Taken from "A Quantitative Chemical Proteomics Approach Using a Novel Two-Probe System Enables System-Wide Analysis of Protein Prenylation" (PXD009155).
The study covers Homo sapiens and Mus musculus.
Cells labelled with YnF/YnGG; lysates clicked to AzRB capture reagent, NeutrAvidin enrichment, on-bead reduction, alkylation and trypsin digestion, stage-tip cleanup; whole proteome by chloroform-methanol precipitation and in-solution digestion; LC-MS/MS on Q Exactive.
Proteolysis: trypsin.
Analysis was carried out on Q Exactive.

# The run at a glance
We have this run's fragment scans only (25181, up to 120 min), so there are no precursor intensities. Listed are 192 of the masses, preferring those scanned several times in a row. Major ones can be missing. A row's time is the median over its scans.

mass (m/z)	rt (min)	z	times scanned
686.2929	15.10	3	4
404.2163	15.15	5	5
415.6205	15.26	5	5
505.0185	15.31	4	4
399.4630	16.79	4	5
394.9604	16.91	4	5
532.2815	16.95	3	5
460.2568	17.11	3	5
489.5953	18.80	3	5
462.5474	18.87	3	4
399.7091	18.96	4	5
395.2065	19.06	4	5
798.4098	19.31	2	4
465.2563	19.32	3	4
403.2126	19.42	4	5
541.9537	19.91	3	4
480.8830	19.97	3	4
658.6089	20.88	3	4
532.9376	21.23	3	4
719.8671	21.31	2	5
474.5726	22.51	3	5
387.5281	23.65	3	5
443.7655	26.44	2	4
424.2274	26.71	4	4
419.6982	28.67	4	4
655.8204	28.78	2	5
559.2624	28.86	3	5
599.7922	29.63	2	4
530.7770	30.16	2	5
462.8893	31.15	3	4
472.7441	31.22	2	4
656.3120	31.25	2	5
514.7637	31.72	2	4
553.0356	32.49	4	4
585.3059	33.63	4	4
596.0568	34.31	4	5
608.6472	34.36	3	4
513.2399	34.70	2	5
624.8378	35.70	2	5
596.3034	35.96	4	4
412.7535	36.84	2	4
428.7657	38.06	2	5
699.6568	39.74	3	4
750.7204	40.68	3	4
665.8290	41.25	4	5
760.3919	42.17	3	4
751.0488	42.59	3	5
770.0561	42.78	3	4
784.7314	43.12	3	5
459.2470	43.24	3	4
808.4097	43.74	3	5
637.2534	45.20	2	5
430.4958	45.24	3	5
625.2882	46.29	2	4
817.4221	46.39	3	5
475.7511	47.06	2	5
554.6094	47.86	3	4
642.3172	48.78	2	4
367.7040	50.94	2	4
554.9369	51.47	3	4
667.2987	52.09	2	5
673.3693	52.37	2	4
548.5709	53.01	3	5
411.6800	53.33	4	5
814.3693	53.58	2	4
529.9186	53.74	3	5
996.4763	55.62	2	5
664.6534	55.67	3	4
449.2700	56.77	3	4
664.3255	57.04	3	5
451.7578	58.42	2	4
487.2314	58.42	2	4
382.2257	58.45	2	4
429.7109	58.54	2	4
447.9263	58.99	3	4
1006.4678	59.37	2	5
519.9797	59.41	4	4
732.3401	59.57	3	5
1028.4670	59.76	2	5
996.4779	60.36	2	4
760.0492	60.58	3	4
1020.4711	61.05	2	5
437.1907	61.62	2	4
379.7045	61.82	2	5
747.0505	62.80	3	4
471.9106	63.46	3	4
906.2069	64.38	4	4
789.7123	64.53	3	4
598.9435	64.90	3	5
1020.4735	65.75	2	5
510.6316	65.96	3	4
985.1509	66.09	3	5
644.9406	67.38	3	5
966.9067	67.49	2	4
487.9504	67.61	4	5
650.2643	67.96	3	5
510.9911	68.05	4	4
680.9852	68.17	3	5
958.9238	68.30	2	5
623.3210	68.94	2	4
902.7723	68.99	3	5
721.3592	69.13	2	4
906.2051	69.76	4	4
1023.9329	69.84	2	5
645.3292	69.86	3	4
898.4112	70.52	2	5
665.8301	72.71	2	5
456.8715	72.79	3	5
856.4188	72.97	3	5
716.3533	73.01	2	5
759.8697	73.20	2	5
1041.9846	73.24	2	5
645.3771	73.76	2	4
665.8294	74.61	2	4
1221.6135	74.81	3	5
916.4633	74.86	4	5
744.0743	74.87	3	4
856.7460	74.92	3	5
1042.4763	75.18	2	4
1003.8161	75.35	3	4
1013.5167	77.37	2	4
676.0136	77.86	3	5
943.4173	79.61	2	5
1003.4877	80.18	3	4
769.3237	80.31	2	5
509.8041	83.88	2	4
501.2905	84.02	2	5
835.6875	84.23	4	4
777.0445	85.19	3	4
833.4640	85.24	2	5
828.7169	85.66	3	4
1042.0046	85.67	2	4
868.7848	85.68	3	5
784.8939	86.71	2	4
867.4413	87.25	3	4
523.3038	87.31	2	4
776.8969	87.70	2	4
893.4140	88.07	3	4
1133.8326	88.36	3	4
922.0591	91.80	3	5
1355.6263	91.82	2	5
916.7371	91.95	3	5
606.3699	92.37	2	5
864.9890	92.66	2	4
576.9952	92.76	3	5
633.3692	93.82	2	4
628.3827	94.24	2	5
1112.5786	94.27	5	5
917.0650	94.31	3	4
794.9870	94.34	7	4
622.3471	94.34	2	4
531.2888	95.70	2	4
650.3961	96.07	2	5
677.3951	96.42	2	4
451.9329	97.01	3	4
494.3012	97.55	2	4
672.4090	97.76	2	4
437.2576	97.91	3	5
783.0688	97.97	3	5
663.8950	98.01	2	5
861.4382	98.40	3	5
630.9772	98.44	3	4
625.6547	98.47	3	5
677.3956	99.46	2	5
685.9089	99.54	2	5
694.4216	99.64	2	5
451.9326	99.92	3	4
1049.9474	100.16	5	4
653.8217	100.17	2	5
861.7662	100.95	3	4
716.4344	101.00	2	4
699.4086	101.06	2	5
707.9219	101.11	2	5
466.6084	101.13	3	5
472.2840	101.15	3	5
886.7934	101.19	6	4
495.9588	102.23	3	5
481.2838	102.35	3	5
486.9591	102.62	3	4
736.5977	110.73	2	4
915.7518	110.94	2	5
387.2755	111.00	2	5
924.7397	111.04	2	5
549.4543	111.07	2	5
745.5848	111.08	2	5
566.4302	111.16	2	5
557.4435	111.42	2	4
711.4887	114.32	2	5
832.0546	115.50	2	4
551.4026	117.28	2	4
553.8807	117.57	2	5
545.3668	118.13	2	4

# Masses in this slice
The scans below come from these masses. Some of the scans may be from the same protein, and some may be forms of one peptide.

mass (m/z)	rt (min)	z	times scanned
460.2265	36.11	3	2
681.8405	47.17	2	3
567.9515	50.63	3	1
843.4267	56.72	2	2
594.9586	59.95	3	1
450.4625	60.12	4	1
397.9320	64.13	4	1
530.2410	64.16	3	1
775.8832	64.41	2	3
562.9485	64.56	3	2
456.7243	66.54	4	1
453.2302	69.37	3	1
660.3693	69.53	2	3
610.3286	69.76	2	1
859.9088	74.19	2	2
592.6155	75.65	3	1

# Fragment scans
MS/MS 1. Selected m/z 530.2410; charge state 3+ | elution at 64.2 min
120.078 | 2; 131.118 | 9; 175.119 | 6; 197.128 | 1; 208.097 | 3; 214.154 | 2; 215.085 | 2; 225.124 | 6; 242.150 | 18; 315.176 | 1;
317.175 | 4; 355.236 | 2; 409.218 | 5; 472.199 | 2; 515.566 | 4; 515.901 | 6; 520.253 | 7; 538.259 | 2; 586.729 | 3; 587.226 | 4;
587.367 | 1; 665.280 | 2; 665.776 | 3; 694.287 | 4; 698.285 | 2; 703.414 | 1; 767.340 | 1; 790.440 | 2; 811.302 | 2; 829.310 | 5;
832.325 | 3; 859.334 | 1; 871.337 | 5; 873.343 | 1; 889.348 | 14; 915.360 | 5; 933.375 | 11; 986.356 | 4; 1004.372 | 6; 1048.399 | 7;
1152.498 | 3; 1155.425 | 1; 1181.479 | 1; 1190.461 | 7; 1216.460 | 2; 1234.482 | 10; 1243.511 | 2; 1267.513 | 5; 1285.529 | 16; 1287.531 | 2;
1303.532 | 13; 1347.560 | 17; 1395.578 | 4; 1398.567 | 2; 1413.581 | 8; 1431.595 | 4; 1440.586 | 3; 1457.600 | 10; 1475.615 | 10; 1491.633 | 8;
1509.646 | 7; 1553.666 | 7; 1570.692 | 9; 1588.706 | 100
Matched peaks:
  175.119 y(1) +R
  409.218 y(3) +SF
  538.259 y(4) +E
  1048.399 y(9)
  1234.482 y(10) +W
  1347.560 y(11) +I
  1475.615 y(12) +Q
  242.150 b(2) +LQ
  355.236 b(3) +I
  694.287 b(5) +WD[Cation:Ca]
  1267.513 b(11)
  520.253 y(4)-H2O
  1216.460 y(10)-H2O
  665.280 y(11)-H2O++
  665.776 y(11)-NH3++
  1457.600 y(12)-H2O
  225.124 b(2)-NH3
  214.154 a(2)
  1588.706 precursor
  120.078 imm F
Candidate sequences: {"LQIWDTAGQESFR with a calcium ion in place of two protons (+37.947 Da) (unlocalised)": "90%"}
From: Ras-related protein Rab-2A (RAB2A, P61019) (or a close relative)

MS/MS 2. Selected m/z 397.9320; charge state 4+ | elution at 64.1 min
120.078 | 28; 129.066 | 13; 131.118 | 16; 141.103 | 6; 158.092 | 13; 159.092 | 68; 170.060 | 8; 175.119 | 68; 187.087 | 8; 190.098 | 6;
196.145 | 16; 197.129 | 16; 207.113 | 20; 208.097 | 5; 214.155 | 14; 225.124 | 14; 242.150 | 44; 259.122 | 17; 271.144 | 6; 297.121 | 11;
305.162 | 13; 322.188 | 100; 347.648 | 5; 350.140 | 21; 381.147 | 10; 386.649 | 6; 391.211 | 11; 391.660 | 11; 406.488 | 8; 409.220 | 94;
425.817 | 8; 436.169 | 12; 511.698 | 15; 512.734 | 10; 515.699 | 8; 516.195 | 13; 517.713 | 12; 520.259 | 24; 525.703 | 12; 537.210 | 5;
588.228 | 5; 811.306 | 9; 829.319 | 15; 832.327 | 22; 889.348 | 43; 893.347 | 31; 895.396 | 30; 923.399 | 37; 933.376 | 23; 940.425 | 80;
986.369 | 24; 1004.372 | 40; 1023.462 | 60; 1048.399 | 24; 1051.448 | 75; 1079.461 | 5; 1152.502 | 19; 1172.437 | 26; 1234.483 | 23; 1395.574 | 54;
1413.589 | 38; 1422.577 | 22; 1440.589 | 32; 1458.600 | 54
The same neutral mass and time as scan 1, whose b(2), y(3), y(9) and y(10) recur. So this is probably the same peptide, although on its own this scan gives no match.
Matched peaks: no assignments
Candidate sequences: unassigned

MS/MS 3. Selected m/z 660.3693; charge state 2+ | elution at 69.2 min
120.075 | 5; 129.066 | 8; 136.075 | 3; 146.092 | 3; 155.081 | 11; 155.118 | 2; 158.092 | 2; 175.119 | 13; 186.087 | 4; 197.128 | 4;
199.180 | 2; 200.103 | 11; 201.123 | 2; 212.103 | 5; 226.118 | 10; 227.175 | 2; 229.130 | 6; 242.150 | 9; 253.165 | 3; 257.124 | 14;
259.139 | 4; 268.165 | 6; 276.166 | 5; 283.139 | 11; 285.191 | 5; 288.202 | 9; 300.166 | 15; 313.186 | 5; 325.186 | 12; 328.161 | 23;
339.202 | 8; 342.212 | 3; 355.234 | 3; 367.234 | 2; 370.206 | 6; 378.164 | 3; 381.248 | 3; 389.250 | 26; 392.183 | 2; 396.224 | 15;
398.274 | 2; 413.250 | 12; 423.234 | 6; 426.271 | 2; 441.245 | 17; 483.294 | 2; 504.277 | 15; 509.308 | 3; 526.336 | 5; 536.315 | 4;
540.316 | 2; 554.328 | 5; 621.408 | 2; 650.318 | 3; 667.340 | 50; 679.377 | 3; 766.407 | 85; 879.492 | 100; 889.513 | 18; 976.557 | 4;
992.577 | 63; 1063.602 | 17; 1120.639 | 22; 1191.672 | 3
Matched peaks:
  175.119 y(1) +R
  276.166 y(2) +T
  389.250 y(3) +I
  504.277 y(4) +D
  667.340 y(5) +Y
  766.407 y(6) +V
  879.492 y(7) +L
  992.577 y(8) +L
  1120.639 y(10) +GA
  1191.672 y(11) +A
  129.066 b(2) +GA
  200.103 b(3) +A
  257.124 b(4) +G
  328.161 b(5) +A
  441.245 b(6) +L
  554.328 b(7) +L
  158.092 y(1)-NH3
  259.139 y(2)-NH3
  650.318 y(5)-NH3
  423.234 b(6)-H2O
  536.315 b(7)-H2O
  229.130 a(4)
  300.166 a(5)
  413.250 a(6)
  526.336 a(7)
  199.180 internal LL-CO
  227.175 internal LL
  242.150 internal GAL
  313.186 internal AGAL
  355.234 internal GALL
  378.164 internal VYD
  392.183 internal YDI
  136.075 imm Y
Candidate sequences: {"GAAGALLVYDITR": "99%"}
From: Ras-related protein Rab-2A (RAB2A, P61019) (or a close relative)

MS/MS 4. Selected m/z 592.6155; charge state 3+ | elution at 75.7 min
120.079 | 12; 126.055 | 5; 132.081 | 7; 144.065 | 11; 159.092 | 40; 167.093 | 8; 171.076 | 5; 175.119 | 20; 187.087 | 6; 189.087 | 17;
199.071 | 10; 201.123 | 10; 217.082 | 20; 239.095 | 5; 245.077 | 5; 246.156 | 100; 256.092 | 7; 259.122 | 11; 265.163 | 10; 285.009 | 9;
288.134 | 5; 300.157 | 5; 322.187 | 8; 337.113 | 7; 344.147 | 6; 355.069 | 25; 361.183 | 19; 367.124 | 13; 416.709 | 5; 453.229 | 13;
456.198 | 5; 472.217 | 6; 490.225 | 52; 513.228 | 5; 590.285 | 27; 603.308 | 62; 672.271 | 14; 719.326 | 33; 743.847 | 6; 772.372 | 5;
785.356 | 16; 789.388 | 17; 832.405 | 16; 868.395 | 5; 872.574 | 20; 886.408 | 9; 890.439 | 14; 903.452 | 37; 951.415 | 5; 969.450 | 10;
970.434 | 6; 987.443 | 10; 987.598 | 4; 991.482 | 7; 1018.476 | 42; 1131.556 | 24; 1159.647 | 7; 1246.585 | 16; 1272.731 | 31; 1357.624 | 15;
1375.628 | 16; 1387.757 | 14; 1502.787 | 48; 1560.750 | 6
Matched peaks:
  175.119 y(1) +R
  246.156 y(2) +A
  361.183 y(3) +D
  490.225 y(4) +E
  603.308 y(5) +L
  789.388 y(6) +W
  890.439 y(7) +T
  991.482 y(8) +T
  217.082 b(2) +DT
  672.271 b(5) +FNH[Carbamidomethyl]
  785.356 b(6) +L
  886.408 b(7) +T
  987.443 b(8) +T
  472.217 y(4)-H2O
  199.071 b(2)-H2O
  868.395 b(7)-H2O
  969.450 b(8)-H2O
  970.434 b(8)-NH3
  189.087 a(2)
  245.077 internal ED
  288.134 internal TW
  456.198 internal FNH[Carbamidomethyl]
  120.079 imm F
  159.092 imm W
Candidate sequences: {"DTFNH[Carbamidomethyl]LTTWLEDAR": "70%"}
From: Ras-related protein Rab-2A (RAB2A, P61019), if the peptide is right

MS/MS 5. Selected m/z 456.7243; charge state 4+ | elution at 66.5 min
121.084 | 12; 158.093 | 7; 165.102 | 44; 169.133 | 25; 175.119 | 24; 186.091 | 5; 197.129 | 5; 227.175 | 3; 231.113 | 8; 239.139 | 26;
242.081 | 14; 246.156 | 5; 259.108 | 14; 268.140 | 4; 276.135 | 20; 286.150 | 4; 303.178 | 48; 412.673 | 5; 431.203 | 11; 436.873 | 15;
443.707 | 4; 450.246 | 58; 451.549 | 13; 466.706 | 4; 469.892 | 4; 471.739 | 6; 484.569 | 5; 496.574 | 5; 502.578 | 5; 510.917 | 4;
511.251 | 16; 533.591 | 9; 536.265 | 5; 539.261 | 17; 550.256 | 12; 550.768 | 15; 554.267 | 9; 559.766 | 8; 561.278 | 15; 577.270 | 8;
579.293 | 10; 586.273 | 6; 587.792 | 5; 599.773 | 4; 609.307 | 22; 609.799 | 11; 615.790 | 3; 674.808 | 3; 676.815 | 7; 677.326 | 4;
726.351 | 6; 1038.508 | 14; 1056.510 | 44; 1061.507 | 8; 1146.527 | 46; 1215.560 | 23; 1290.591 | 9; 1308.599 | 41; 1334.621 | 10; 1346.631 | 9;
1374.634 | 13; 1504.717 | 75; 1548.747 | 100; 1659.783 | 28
Matched peaks: no assignments
Candidate sequences: unassigned

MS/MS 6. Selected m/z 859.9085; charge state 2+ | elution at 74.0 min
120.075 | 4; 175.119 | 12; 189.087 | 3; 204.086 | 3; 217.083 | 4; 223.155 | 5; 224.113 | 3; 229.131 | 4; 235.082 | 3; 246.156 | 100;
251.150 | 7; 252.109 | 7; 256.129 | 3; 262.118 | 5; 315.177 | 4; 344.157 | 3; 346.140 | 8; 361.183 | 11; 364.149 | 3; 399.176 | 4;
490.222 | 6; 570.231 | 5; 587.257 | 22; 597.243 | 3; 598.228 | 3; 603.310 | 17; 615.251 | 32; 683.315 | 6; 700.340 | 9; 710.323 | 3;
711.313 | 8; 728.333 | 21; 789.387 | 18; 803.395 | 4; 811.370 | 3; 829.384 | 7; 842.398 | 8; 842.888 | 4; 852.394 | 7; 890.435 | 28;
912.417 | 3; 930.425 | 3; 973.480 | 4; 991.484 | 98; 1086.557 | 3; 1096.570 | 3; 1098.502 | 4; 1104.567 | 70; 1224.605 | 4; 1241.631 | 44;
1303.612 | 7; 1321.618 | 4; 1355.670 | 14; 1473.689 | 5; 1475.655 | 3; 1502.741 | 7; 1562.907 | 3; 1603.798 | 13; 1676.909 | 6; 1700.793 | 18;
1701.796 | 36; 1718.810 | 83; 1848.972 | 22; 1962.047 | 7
Matched peaks:
  175.119 y(1) +R
  246.156 y(2) +A
  361.183 y(3) +D
  490.222 y(4) +E
  603.310 y(5) +L
  789.387 y(6) +W
  890.435 y(7) +T
  991.484 y(8) +T
  1104.567 y(9) +L
  1241.631 y(10) +H
  1355.670 y(11) +N
  1502.741 y(12) +F
  1603.798 y(13) +T
  217.083 b(2) +DT
  364.149 b(3) +F
  615.251 b(5) +NH
  728.333 b(6) +L
  829.384 b(7) +T
  930.425 b(8) +T
  229.131 y(2)-NH3
  344.157 y(3)-NH3
  973.480 y(8)-H2O
  1086.557 y(9)-H2O
  1224.605 y(10)-NH3
  346.140 b(3)-H2O
  597.243 b(5)-H2O
  598.228 b(5)-NH3
  710.323 b(6)-H2O
  711.313 b(6)-NH3
  811.370 b(7)-H2O
  912.417 b(8)-H2O
  1098.502 b(9)-H2O
  189.087 a(2)
  587.257 a(5)
  700.340 a(6)
  1718.810 precursor
  223.155 internal HL-CO
  224.113 internal NH-CO
  251.150 internal HL
  252.109 internal NH
  262.118 internal FN
  399.176 internal FNH
Candidate sequences: {"DTFNHLTTWLEDAR": "99%"}
From: Ras-related protein Rab-2A (RAB2A, P61019)

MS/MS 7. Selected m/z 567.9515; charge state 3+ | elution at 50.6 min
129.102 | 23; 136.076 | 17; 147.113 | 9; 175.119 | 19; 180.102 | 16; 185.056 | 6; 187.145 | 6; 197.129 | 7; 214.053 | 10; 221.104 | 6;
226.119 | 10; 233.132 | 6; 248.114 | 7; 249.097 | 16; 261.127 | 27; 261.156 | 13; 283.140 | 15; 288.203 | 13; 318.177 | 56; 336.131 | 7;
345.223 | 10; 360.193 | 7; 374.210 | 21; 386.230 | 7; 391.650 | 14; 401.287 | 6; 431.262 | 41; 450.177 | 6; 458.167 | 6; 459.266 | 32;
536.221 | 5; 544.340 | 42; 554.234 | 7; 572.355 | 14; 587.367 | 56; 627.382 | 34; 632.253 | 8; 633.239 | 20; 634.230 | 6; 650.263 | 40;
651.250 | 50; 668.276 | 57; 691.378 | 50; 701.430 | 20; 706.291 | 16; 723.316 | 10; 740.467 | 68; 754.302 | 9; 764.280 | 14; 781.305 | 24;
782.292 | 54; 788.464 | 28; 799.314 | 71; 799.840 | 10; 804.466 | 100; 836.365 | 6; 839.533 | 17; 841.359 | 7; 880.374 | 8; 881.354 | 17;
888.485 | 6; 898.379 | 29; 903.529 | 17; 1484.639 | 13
Matched peaks:
  147.113 y(1) +K
  261.156 y(2) +N
  318.177 y(3) +G
  431.262 y(4) +I
  544.340 y(5) +L
  691.378 y(6) +M[Oxidation]
  804.466 y(7) +I
  903.529 y(8) +V
  554.234 b(5)
  668.276 b(6) +N
  799.314 b(7) +M
  898.379 b(8) +V
  129.102 y(1)-H2O
  627.382 y(6)-CH4SO
  740.467 y(7)-CH4SO
  839.533 y(8)-CH4SO
  248.114 b(2)-H2O
  249.097 b(2)-NH3
  336.131 b(3)-NH3
  450.177 b(4)-NH3
  536.221 b(5)-H2O
  650.263 b(6)-H2O
  651.250 b(6)-NH3
  781.305 b(7)-H2O
  782.292 b(7)-NH3
  391.650 b(7)-NH3++
  880.374 b(8)-H2O
  881.354 b(8)-NH3
  233.132 internal IM[Oxidation]-CO
  261.127 internal IM[Oxidation]
  360.193 internal VIM[Oxidation]
  374.210 internal IM[Oxidation]L
Candidate sequences: {"QHSNSNMVIM[Oxidation]LIGNK": "99%"}
From: Ras-related protein Rab-2A (RAB2A, P61019)

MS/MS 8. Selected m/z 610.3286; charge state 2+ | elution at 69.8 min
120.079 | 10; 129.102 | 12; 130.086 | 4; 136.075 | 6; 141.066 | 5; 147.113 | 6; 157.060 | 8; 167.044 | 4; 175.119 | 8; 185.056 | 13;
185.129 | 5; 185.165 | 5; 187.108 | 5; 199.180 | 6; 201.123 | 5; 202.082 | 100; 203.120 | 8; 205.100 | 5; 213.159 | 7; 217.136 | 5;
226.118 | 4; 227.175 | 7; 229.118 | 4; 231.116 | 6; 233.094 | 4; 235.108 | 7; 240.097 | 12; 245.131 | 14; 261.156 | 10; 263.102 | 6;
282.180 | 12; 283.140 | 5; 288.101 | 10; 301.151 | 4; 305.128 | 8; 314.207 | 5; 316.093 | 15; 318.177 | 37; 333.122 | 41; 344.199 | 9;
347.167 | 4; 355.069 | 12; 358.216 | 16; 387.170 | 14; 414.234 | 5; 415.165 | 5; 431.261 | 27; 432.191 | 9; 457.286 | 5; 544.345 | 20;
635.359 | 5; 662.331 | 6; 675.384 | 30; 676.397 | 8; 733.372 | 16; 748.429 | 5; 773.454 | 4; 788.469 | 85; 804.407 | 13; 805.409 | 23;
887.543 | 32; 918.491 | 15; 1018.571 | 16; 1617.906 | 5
Against scan 7, this peptide measures about 482.19 Da lighter. The peaks in common include that scan's y(1), y(2), y(3), y(4) and y(5).
Matched peaks:
  147.113 y(1) +K
  261.156 y(2) +N
  318.177 y(3) +G
  431.261 y(4) +I
  544.345 y(5) +L
  675.384 y(6) +M
  788.469 y(7) +I
  887.543 y(8) +V
  1018.571 y(9) +M
  202.082 b(2) +SN
  333.122 b(3) +M
  432.191 b(4) +V
  129.102 y(1)-H2O
  130.086 y(1)-NH3
  301.151 y(3)-NH3
  414.234 y(4)-NH3
  185.056 b(2)-NH3
  316.093 b(3)-NH3
  415.165 b(4)-NH3
  305.128 a(3)
  185.165 internal VI-CO
  199.180 internal LI-CO
  203.120 internal MV-CO
  213.159 internal VI
  217.136 internal IM-CO
  227.175 internal LI
  231.116 internal MV
  245.131 internal IM
  344.199 internal MVI
  358.216 internal IML
  457.286 internal VIML
Candidate sequences: {"SNMVIMLIGNK": "99%"}
From: Ras-related protein Rab-2A (RAB2A, P61019) (or a close relative)

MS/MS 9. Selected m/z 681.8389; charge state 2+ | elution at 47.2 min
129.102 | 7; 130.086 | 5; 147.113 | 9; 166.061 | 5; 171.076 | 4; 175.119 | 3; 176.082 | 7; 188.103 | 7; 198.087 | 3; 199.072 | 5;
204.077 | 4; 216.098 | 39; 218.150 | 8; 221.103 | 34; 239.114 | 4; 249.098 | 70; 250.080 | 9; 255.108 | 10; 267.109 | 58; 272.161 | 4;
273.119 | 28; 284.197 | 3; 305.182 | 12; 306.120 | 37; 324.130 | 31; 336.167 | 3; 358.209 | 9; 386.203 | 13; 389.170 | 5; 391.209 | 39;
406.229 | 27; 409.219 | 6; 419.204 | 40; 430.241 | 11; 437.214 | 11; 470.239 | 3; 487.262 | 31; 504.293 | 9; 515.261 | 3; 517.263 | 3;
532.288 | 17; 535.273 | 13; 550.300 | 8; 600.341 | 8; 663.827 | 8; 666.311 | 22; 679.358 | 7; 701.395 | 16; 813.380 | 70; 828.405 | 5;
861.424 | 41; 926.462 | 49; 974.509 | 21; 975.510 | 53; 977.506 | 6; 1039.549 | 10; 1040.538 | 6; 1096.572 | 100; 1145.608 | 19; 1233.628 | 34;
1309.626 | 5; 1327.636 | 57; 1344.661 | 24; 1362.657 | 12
Matched peaks:
  147.113 y(1) +K
  218.150 y(2) +A
  305.182 y(3) +S
  406.229 y(4) +T
  535.273 y(5) +E
  666.311 y(6) +M
  813.380 y(7) +F
  926.462 y(8) +I
  1039.549 y(9) +L
  1096.572 y(10) +G
  1233.628 y(11) +H
  267.109 b(2) +EH
  324.130 b(3) +G
  437.214 b(4) +L
  550.300 b(5) +I
  828.405 b(7) +FM
  129.102 y(1)-H2O
  130.086 y(1)-NH3
  517.263 y(5)-H2O
  249.098 b(2)-H2O
  306.120 b(3)-H2O
  419.204 b(4)-H2O
  532.288 b(5)-H2O
  679.358 b(6)-H2O
  239.114 a(2)
  409.219 a(4)
  284.197 internal GLI
Candidate sequences: {"EHGLIFMETSAK": "99%"}
From: Ras-related protein Rab-2A (RAB2A, P61019) (or a close relative)

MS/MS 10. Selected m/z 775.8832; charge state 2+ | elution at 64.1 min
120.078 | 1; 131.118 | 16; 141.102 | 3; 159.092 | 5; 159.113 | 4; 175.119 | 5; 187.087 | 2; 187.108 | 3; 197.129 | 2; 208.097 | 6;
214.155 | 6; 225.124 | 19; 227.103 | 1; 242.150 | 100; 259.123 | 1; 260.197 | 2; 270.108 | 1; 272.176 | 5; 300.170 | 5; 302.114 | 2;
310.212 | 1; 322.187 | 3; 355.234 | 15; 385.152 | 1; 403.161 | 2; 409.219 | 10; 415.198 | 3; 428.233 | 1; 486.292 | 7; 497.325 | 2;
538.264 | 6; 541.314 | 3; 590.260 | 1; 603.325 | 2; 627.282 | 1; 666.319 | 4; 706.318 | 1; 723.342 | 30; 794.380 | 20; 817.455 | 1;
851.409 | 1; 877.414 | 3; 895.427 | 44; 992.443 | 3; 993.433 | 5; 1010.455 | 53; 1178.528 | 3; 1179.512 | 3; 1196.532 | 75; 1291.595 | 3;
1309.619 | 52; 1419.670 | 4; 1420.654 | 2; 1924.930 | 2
Compared with scan 1, the neutral mass is about 37.95 Da lighter. Recurring here: that scan's b(2), b(3), y(1), y(3) and y(4). Moved by the same mass: scan 1's y(9) to 1010.455, y(10) to 1196.532, y(11) to 1309.619.
Matched peaks:
  175.119 y(1) +R
  322.187 y(2) +F
  409.219 y(3) +S
  538.264 y(4) +E
  666.319 y(5) +Q
  723.342 y(6) +G
  794.380 y(7) +A
  895.427 y(8) +T
  1010.455 y(9) +D
  1196.532 y(10) +W
  1309.619 y(11) +I
  242.150 b(2) +LQ
  355.234 b(3) +I
  541.314 b(4) +W
  706.318 y(6)-NH3
  877.414 y(8)-H2O
  992.443 y(9)-H2O
  993.433 y(9)-NH3
  1178.528 y(10)-H2O
  1179.512 y(10)-NH3
  590.260 y(10)-NH3++
  1419.670 y(12)-H2O
  1420.654 y(12)-NH3
  225.124 b(2)-NH3
  214.155 a(2)
  272.176 internal IW-CO
  300.170 internal IW
  302.114 internal WD
  385.152 internal WDT-H2O
  403.161 internal WDT
  415.198 internal IWD
  159.092 imm W
Candidate sequences: {"LQIWDTAGQESFR": "99%"}
From: Ras-related protein Rab-2A (RAB2A, P61019) (or a close relative)

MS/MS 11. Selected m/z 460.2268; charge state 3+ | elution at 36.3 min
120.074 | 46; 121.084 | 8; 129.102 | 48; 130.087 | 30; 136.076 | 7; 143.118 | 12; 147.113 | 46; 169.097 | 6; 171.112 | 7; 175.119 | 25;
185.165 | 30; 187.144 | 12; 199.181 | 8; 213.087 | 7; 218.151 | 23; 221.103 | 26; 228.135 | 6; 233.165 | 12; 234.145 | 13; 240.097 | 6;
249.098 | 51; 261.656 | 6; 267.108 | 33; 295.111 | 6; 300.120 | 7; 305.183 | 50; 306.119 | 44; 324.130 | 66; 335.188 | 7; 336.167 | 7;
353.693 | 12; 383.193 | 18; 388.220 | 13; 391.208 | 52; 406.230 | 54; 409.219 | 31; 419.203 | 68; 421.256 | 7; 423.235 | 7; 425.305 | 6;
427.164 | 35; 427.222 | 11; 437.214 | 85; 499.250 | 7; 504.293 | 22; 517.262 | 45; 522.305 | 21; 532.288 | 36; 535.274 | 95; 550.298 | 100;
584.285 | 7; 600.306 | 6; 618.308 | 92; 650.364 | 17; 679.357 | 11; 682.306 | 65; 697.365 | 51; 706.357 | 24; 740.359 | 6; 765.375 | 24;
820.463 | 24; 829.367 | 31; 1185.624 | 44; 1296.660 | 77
Relative to scan 9, this peptide measures about 16.00 Da heavier. Shared peaks include that scan's b(3), b(4), b(5), y(1), y(2), y(3), y(4) and y(5). Shifted by that mass: that scan's y(6) to 682.306, y(7) to 829.367.
Matched peaks:
  147.113 y(1) +K
  218.151 y(2) +A
  305.183 y(3) +S
  406.230 y(4) +T
  535.274 y(5) +E
  682.306 y(6) +M[Oxidation]
  829.367 y(7) +F
  267.108 b(2) +EH
  324.130 b(3) +G
  437.214 b(4) +L
  550.298 b(5) +I
  697.365 b(6) +F
  129.102 y(1)-H2O
  130.087 y(1)-NH3
  388.220 y(4)-H2O
  517.262 y(5)-H2O
  618.308 y(6)-CH4SO
  765.375 y(7)-CH4SO
  1185.624 y(11)-CH4SO
  249.098 b(2)-H2O
  306.119 b(3)-H2O
  419.203 b(4)-H2O
  532.288 b(5)-H2O
  679.357 b(6)-H2O
  409.219 a(4)
  522.305 a(5)
  143.118 internal GL-CO
  171.112 internal GL
  295.111 internal FM[Oxidation]
  421.256 internal HGLI
Candidate sequences: {"EHGLIFM[Oxidation]ETSAK": "99%"}
From: Ras-related protein Rab-2A (RAB2A, P61019) (or a close relative)

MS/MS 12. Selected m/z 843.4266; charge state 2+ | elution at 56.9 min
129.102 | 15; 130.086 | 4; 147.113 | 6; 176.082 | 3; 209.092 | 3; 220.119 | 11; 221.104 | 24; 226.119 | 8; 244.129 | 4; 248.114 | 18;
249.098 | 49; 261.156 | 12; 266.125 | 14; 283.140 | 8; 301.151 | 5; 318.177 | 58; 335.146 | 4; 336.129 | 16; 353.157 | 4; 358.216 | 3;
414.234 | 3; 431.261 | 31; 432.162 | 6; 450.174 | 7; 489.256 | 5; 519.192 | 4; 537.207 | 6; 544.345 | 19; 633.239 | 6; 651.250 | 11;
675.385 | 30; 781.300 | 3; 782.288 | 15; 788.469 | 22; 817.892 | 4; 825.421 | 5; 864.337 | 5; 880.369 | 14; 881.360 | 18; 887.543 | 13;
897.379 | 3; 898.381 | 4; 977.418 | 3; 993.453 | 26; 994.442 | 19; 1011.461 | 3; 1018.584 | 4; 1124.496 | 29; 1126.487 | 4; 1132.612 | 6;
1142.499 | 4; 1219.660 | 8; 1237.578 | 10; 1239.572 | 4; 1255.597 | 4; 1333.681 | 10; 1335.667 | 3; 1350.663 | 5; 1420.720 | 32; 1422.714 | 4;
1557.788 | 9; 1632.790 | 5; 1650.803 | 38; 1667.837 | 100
Against scan 7, this peptide measures about 15.99 Da lighter. The peaks in common include that scan's b(8), y(1), y(2), y(3), y(4) and y(5). Shifted by that mass: scan 7's y(6) to 675.385, y(7) to 788.469, y(8) to 887.543.
Matched peaks:
  147.113 y(1) +K
  261.156 y(2) +N
  318.177 y(3) +G
  431.261 y(4) +I
  544.345 y(5) +L
  675.385 y(6) +M
  788.469 y(7) +I
  887.543 y(8) +V
  1018.584 y(9) +M
  1132.612 y(10) +N
  1219.660 y(11) +S
  1333.681 y(12) +N
  1420.720 y(13) +S
  1557.788 y(14) +H
  266.125 b(2) +QH
  353.157 b(3) +S
  898.381 b(8)
  1011.461 b(9) +I
  1142.499 b(10) +M
  1255.597 b(11) +L
  129.102 y(1)-H2O
  130.086 y(1)-NH3
  244.129 y(2)-NH3
  301.151 y(3)-NH3
  414.234 y(4)-NH3
  248.114 b(2)-H2O
  249.098 b(2)-NH3
  335.146 b(3)-H2O
  336.129 b(3)-NH3
  450.174 b(4)-NH3
  537.207 b(5)-NH3
  651.250 b(6)-NH3
  781.300 b(7)-H2O
  782.288 b(7)-NH3
  880.369 b(8)-H2O
  881.360 b(8)-NH3
  993.453 b(9)-H2O
  994.442 b(9)-NH3
  1124.496 b(10)-H2O
  1237.578 b(11)-H2O
  1350.663 b(12)-H2O
  358.216 internal IML
Candidate sequences: {"QHSNSNMVIMLIGNK": "99%"}
From: Ras-related protein Rab-2A (RAB2A, P61019)

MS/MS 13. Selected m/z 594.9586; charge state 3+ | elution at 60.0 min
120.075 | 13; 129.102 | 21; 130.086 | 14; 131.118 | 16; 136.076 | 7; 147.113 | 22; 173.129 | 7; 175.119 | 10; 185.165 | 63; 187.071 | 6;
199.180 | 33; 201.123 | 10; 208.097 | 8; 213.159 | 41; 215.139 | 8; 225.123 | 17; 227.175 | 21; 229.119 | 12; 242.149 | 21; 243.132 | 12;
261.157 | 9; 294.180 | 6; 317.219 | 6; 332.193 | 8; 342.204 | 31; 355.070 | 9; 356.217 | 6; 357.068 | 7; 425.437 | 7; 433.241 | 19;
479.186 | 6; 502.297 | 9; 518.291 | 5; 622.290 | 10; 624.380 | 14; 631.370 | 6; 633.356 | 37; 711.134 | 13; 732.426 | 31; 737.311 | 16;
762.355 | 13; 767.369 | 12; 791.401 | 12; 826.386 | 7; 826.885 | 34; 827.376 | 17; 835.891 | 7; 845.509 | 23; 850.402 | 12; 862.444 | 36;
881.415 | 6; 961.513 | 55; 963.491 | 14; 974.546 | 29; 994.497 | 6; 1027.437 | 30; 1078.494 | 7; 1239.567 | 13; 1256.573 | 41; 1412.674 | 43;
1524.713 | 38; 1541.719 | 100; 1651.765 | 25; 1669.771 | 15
Matched peaks:
  147.113 y(1) +K
  317.219 y(3) +GI
  502.297 y(5) +AN
  767.369 y(7) +NE[Cation:Na]
  881.415 y(8) +N
  994.497 y(9) +I
  1256.573 y(11) +FD
  1412.674 y(13) +GV
  1541.719 y(14) +E
  1669.771 y(15) +Q
  242.149 b(2) +IQ
  129.102 y(1)-H2O
  130.086 y(1)-NH3
  1239.567 y(11)-NH3
  1524.713 y(14)-NH3
  762.355 y(14)-H2O++
  1651.765 y(15)-H2O
  826.386 y(15)-H2O++
  826.885 y(15)-NH3++
  225.123 b(2)-NH3
Candidate sequences: {"IQEGVFDINNEANGIK, carrying a sodium ion in place of a proton (+21.982 Da) at an undetermined site": "90%"}
From: Ras-related protein Rab-2A (RAB2A, P61019)

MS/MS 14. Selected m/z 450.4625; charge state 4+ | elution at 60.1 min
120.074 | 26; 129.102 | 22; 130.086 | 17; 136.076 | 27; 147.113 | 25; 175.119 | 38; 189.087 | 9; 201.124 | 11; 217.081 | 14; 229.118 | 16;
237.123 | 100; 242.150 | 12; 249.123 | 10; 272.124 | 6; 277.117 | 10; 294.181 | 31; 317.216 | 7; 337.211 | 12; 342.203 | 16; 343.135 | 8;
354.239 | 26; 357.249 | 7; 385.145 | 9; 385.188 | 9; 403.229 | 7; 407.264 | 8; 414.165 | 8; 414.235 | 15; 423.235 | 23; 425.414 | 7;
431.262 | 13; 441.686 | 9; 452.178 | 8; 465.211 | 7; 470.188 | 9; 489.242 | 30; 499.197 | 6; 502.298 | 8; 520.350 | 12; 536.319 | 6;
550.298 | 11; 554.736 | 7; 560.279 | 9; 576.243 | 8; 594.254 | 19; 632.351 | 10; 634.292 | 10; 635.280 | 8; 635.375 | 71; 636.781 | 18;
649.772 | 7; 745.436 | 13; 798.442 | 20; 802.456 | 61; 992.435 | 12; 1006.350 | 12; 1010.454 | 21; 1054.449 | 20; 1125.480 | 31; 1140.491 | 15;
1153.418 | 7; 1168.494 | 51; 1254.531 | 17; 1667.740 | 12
Against scan 13, the neutral mass is about 15.97 Da heavier. Shared peaks include that scan's b(2), y(1), y(3) and y(5).
Matched peaks:
  147.113 y(1) +K
  317.216 y(3) +GI
  431.262 y(4) +N
  502.298 y(5) +A
  1125.480 y(10)
  636.781 y(11)++ +F
  242.150 b(2) +IQ
  1054.449 b(9)
  1168.494 b(10) +N
  129.102 y(1)-H2O
  130.086 y(1)-NH3
  414.235 y(4)-NH3
  554.736 y(10)-NH3++
  1254.531 y(11)-H2O
  1667.740 y(15)-H2O
Candidate sequences: {"IQEGVFDINNEANGIK plus a calcium ion in place of two protons (+37.947 Da), site not determined": "90%"}
From: Ras-related protein Rab-2A (RAB2A, P61019)

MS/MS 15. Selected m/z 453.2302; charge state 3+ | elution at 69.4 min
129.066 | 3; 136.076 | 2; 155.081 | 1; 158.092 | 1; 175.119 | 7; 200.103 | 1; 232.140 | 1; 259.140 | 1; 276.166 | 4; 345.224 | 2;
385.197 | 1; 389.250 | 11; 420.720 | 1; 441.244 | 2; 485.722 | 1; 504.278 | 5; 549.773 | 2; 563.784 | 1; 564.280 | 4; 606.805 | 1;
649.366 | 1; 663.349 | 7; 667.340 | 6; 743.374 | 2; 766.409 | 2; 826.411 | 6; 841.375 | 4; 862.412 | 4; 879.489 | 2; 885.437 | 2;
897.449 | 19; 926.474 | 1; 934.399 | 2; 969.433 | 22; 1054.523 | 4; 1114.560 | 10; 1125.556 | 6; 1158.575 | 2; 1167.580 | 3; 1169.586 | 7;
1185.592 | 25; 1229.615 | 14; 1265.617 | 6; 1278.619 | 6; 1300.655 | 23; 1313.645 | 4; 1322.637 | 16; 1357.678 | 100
Matched peaks: no assignments
Candidate sequences: not identified

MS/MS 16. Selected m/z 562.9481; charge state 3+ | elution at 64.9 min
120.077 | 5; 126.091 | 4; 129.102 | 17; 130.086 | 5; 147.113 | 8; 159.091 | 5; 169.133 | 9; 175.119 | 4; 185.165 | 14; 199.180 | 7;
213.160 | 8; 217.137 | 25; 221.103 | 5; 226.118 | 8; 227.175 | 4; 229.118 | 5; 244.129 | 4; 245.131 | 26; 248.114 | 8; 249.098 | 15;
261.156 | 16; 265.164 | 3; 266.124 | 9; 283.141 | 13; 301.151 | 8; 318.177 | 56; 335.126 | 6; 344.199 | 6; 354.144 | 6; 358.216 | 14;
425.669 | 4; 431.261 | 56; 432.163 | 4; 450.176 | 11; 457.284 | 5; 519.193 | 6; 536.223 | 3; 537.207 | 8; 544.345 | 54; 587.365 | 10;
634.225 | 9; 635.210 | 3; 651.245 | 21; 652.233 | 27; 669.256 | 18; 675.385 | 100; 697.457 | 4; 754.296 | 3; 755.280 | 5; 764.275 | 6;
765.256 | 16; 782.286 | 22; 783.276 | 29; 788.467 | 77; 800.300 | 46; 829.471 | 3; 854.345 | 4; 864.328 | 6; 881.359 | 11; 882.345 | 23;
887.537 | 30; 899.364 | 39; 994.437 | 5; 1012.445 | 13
Compared with scan 12, the neutral mass is about 0.98 Da heavier. The peaks in common include scan 12's y(1), y(2), y(3), y(4), y(5), y(6), y(7) and y(8). Moved by the same mass: scan 12's b(8) to 899.364, b(9) to 1012.445.
Matched peaks:
  147.113 y(1) +K
  261.156 y(2) +N
  318.177 y(3) +G
  431.261 y(4) +I
  544.345 y(5) +L
  675.385 y(6) +M
  788.467 y(7) +I
  887.537 y(8) +V
  266.124 b(2) +QH
  669.256 b(6)
  800.300 b(7) +M
  899.364 b(8) +V
  1012.445 b(9) +I
  129.102 y(1)-H2O
  130.086 y(1)-NH3
  244.129 y(2)-NH3
  301.151 y(3)-NH3
  248.114 b(2)-H2O
  249.098 b(2)-NH3
  450.176 b(4)-NH3
  536.223 b(5)-H2O
  537.207 b(5)-NH3
  651.245 b(6)-H2O
  652.233 b(6)-NH3
  782.286 b(7)-H2O
  783.276 b(7)-NH3
  881.359 b(8)-H2O
  882.345 b(8)-NH3
  994.437 b(9)-H2O
  185.165 internal VI-CO
  199.180 internal LI-CO
  213.160 internal VI
  217.137 internal IM-CO
  227.175 internal LI
  245.131 internal IM
  344.199 internal MVI
  358.216 internal IML
  457.284 internal VIML
Candidate sequences: {"QHSNSN[Deamidated]MVIMLIGNK": "85%", "QHSN[Deamidated]SNMVIMLIGNK": "10%"}
The doubt is over which residue is modified.
From: Ras-related protein Rab-2A (RAB2A, P61019)

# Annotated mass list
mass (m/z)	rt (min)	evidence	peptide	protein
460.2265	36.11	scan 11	EHGLIFM[Oxidation]ETSAK	RAB2A (or a close relative)
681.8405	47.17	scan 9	EHGLIFMETSAK	RAB2A (or a close relative)
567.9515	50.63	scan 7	QHSNSNMVIM[Oxidation]LIGNK	RAB2A
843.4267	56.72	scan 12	QHSNSNMVIMLIGNK	RAB2A
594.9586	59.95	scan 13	IQEGVFDINNEANGIK, carrying a sodium ion in place of a proton (+21.982 Da) at an undetermined site	RAB2A
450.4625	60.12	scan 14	IQEGVFDINNEANGIK and a calcium ion in place of two protons (+37.947 Da), position not fixed by the fragments	RAB2A
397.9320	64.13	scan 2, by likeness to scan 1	LQIWDTAGQESFR with a calcium ion in place of two protons (+37.947 Da); the site is not settled	RAB2A (or a close relative)
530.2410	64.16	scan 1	LQIWDTAGQESFR, carrying a calcium ion in place of two protons (+37.947 Da) at an undetermined site	RAB2A (or a close relative)
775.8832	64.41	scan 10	LQIWDTAGQESFR	RAB2A (or a close relative)
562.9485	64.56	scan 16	QHSNSN[Deamidated]MVIMLIGNK (site uncertain)	RAB2A
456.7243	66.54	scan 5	unknown	-
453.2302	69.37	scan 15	unknown	-
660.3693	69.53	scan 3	GAAGALLVYDITR	RAB2A (or a close relative)
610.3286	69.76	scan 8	SNMVIMLIGNK	RAB2A (or a close relative)
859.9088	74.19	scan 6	DTFNHLTTWLEDAR	RAB2A
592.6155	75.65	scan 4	DTFNH[Carbamidomethyl]LTTWLEDAR (uncertain)	RAB2A, if the peptide is right

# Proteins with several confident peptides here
- Scans 1, 3, 6, 7, 8, 9, 10, 11, 12, 13, 14 and 16: 7 peptides of Ras-related protein Rab-2A (RAB2A, P61019). These scans cover residues 57-69, 78-90, 92-120, 140-151 and 171-186 of its 212 residues. 4 of the peptides could also come from a close relative. Scan 4 may belong here too.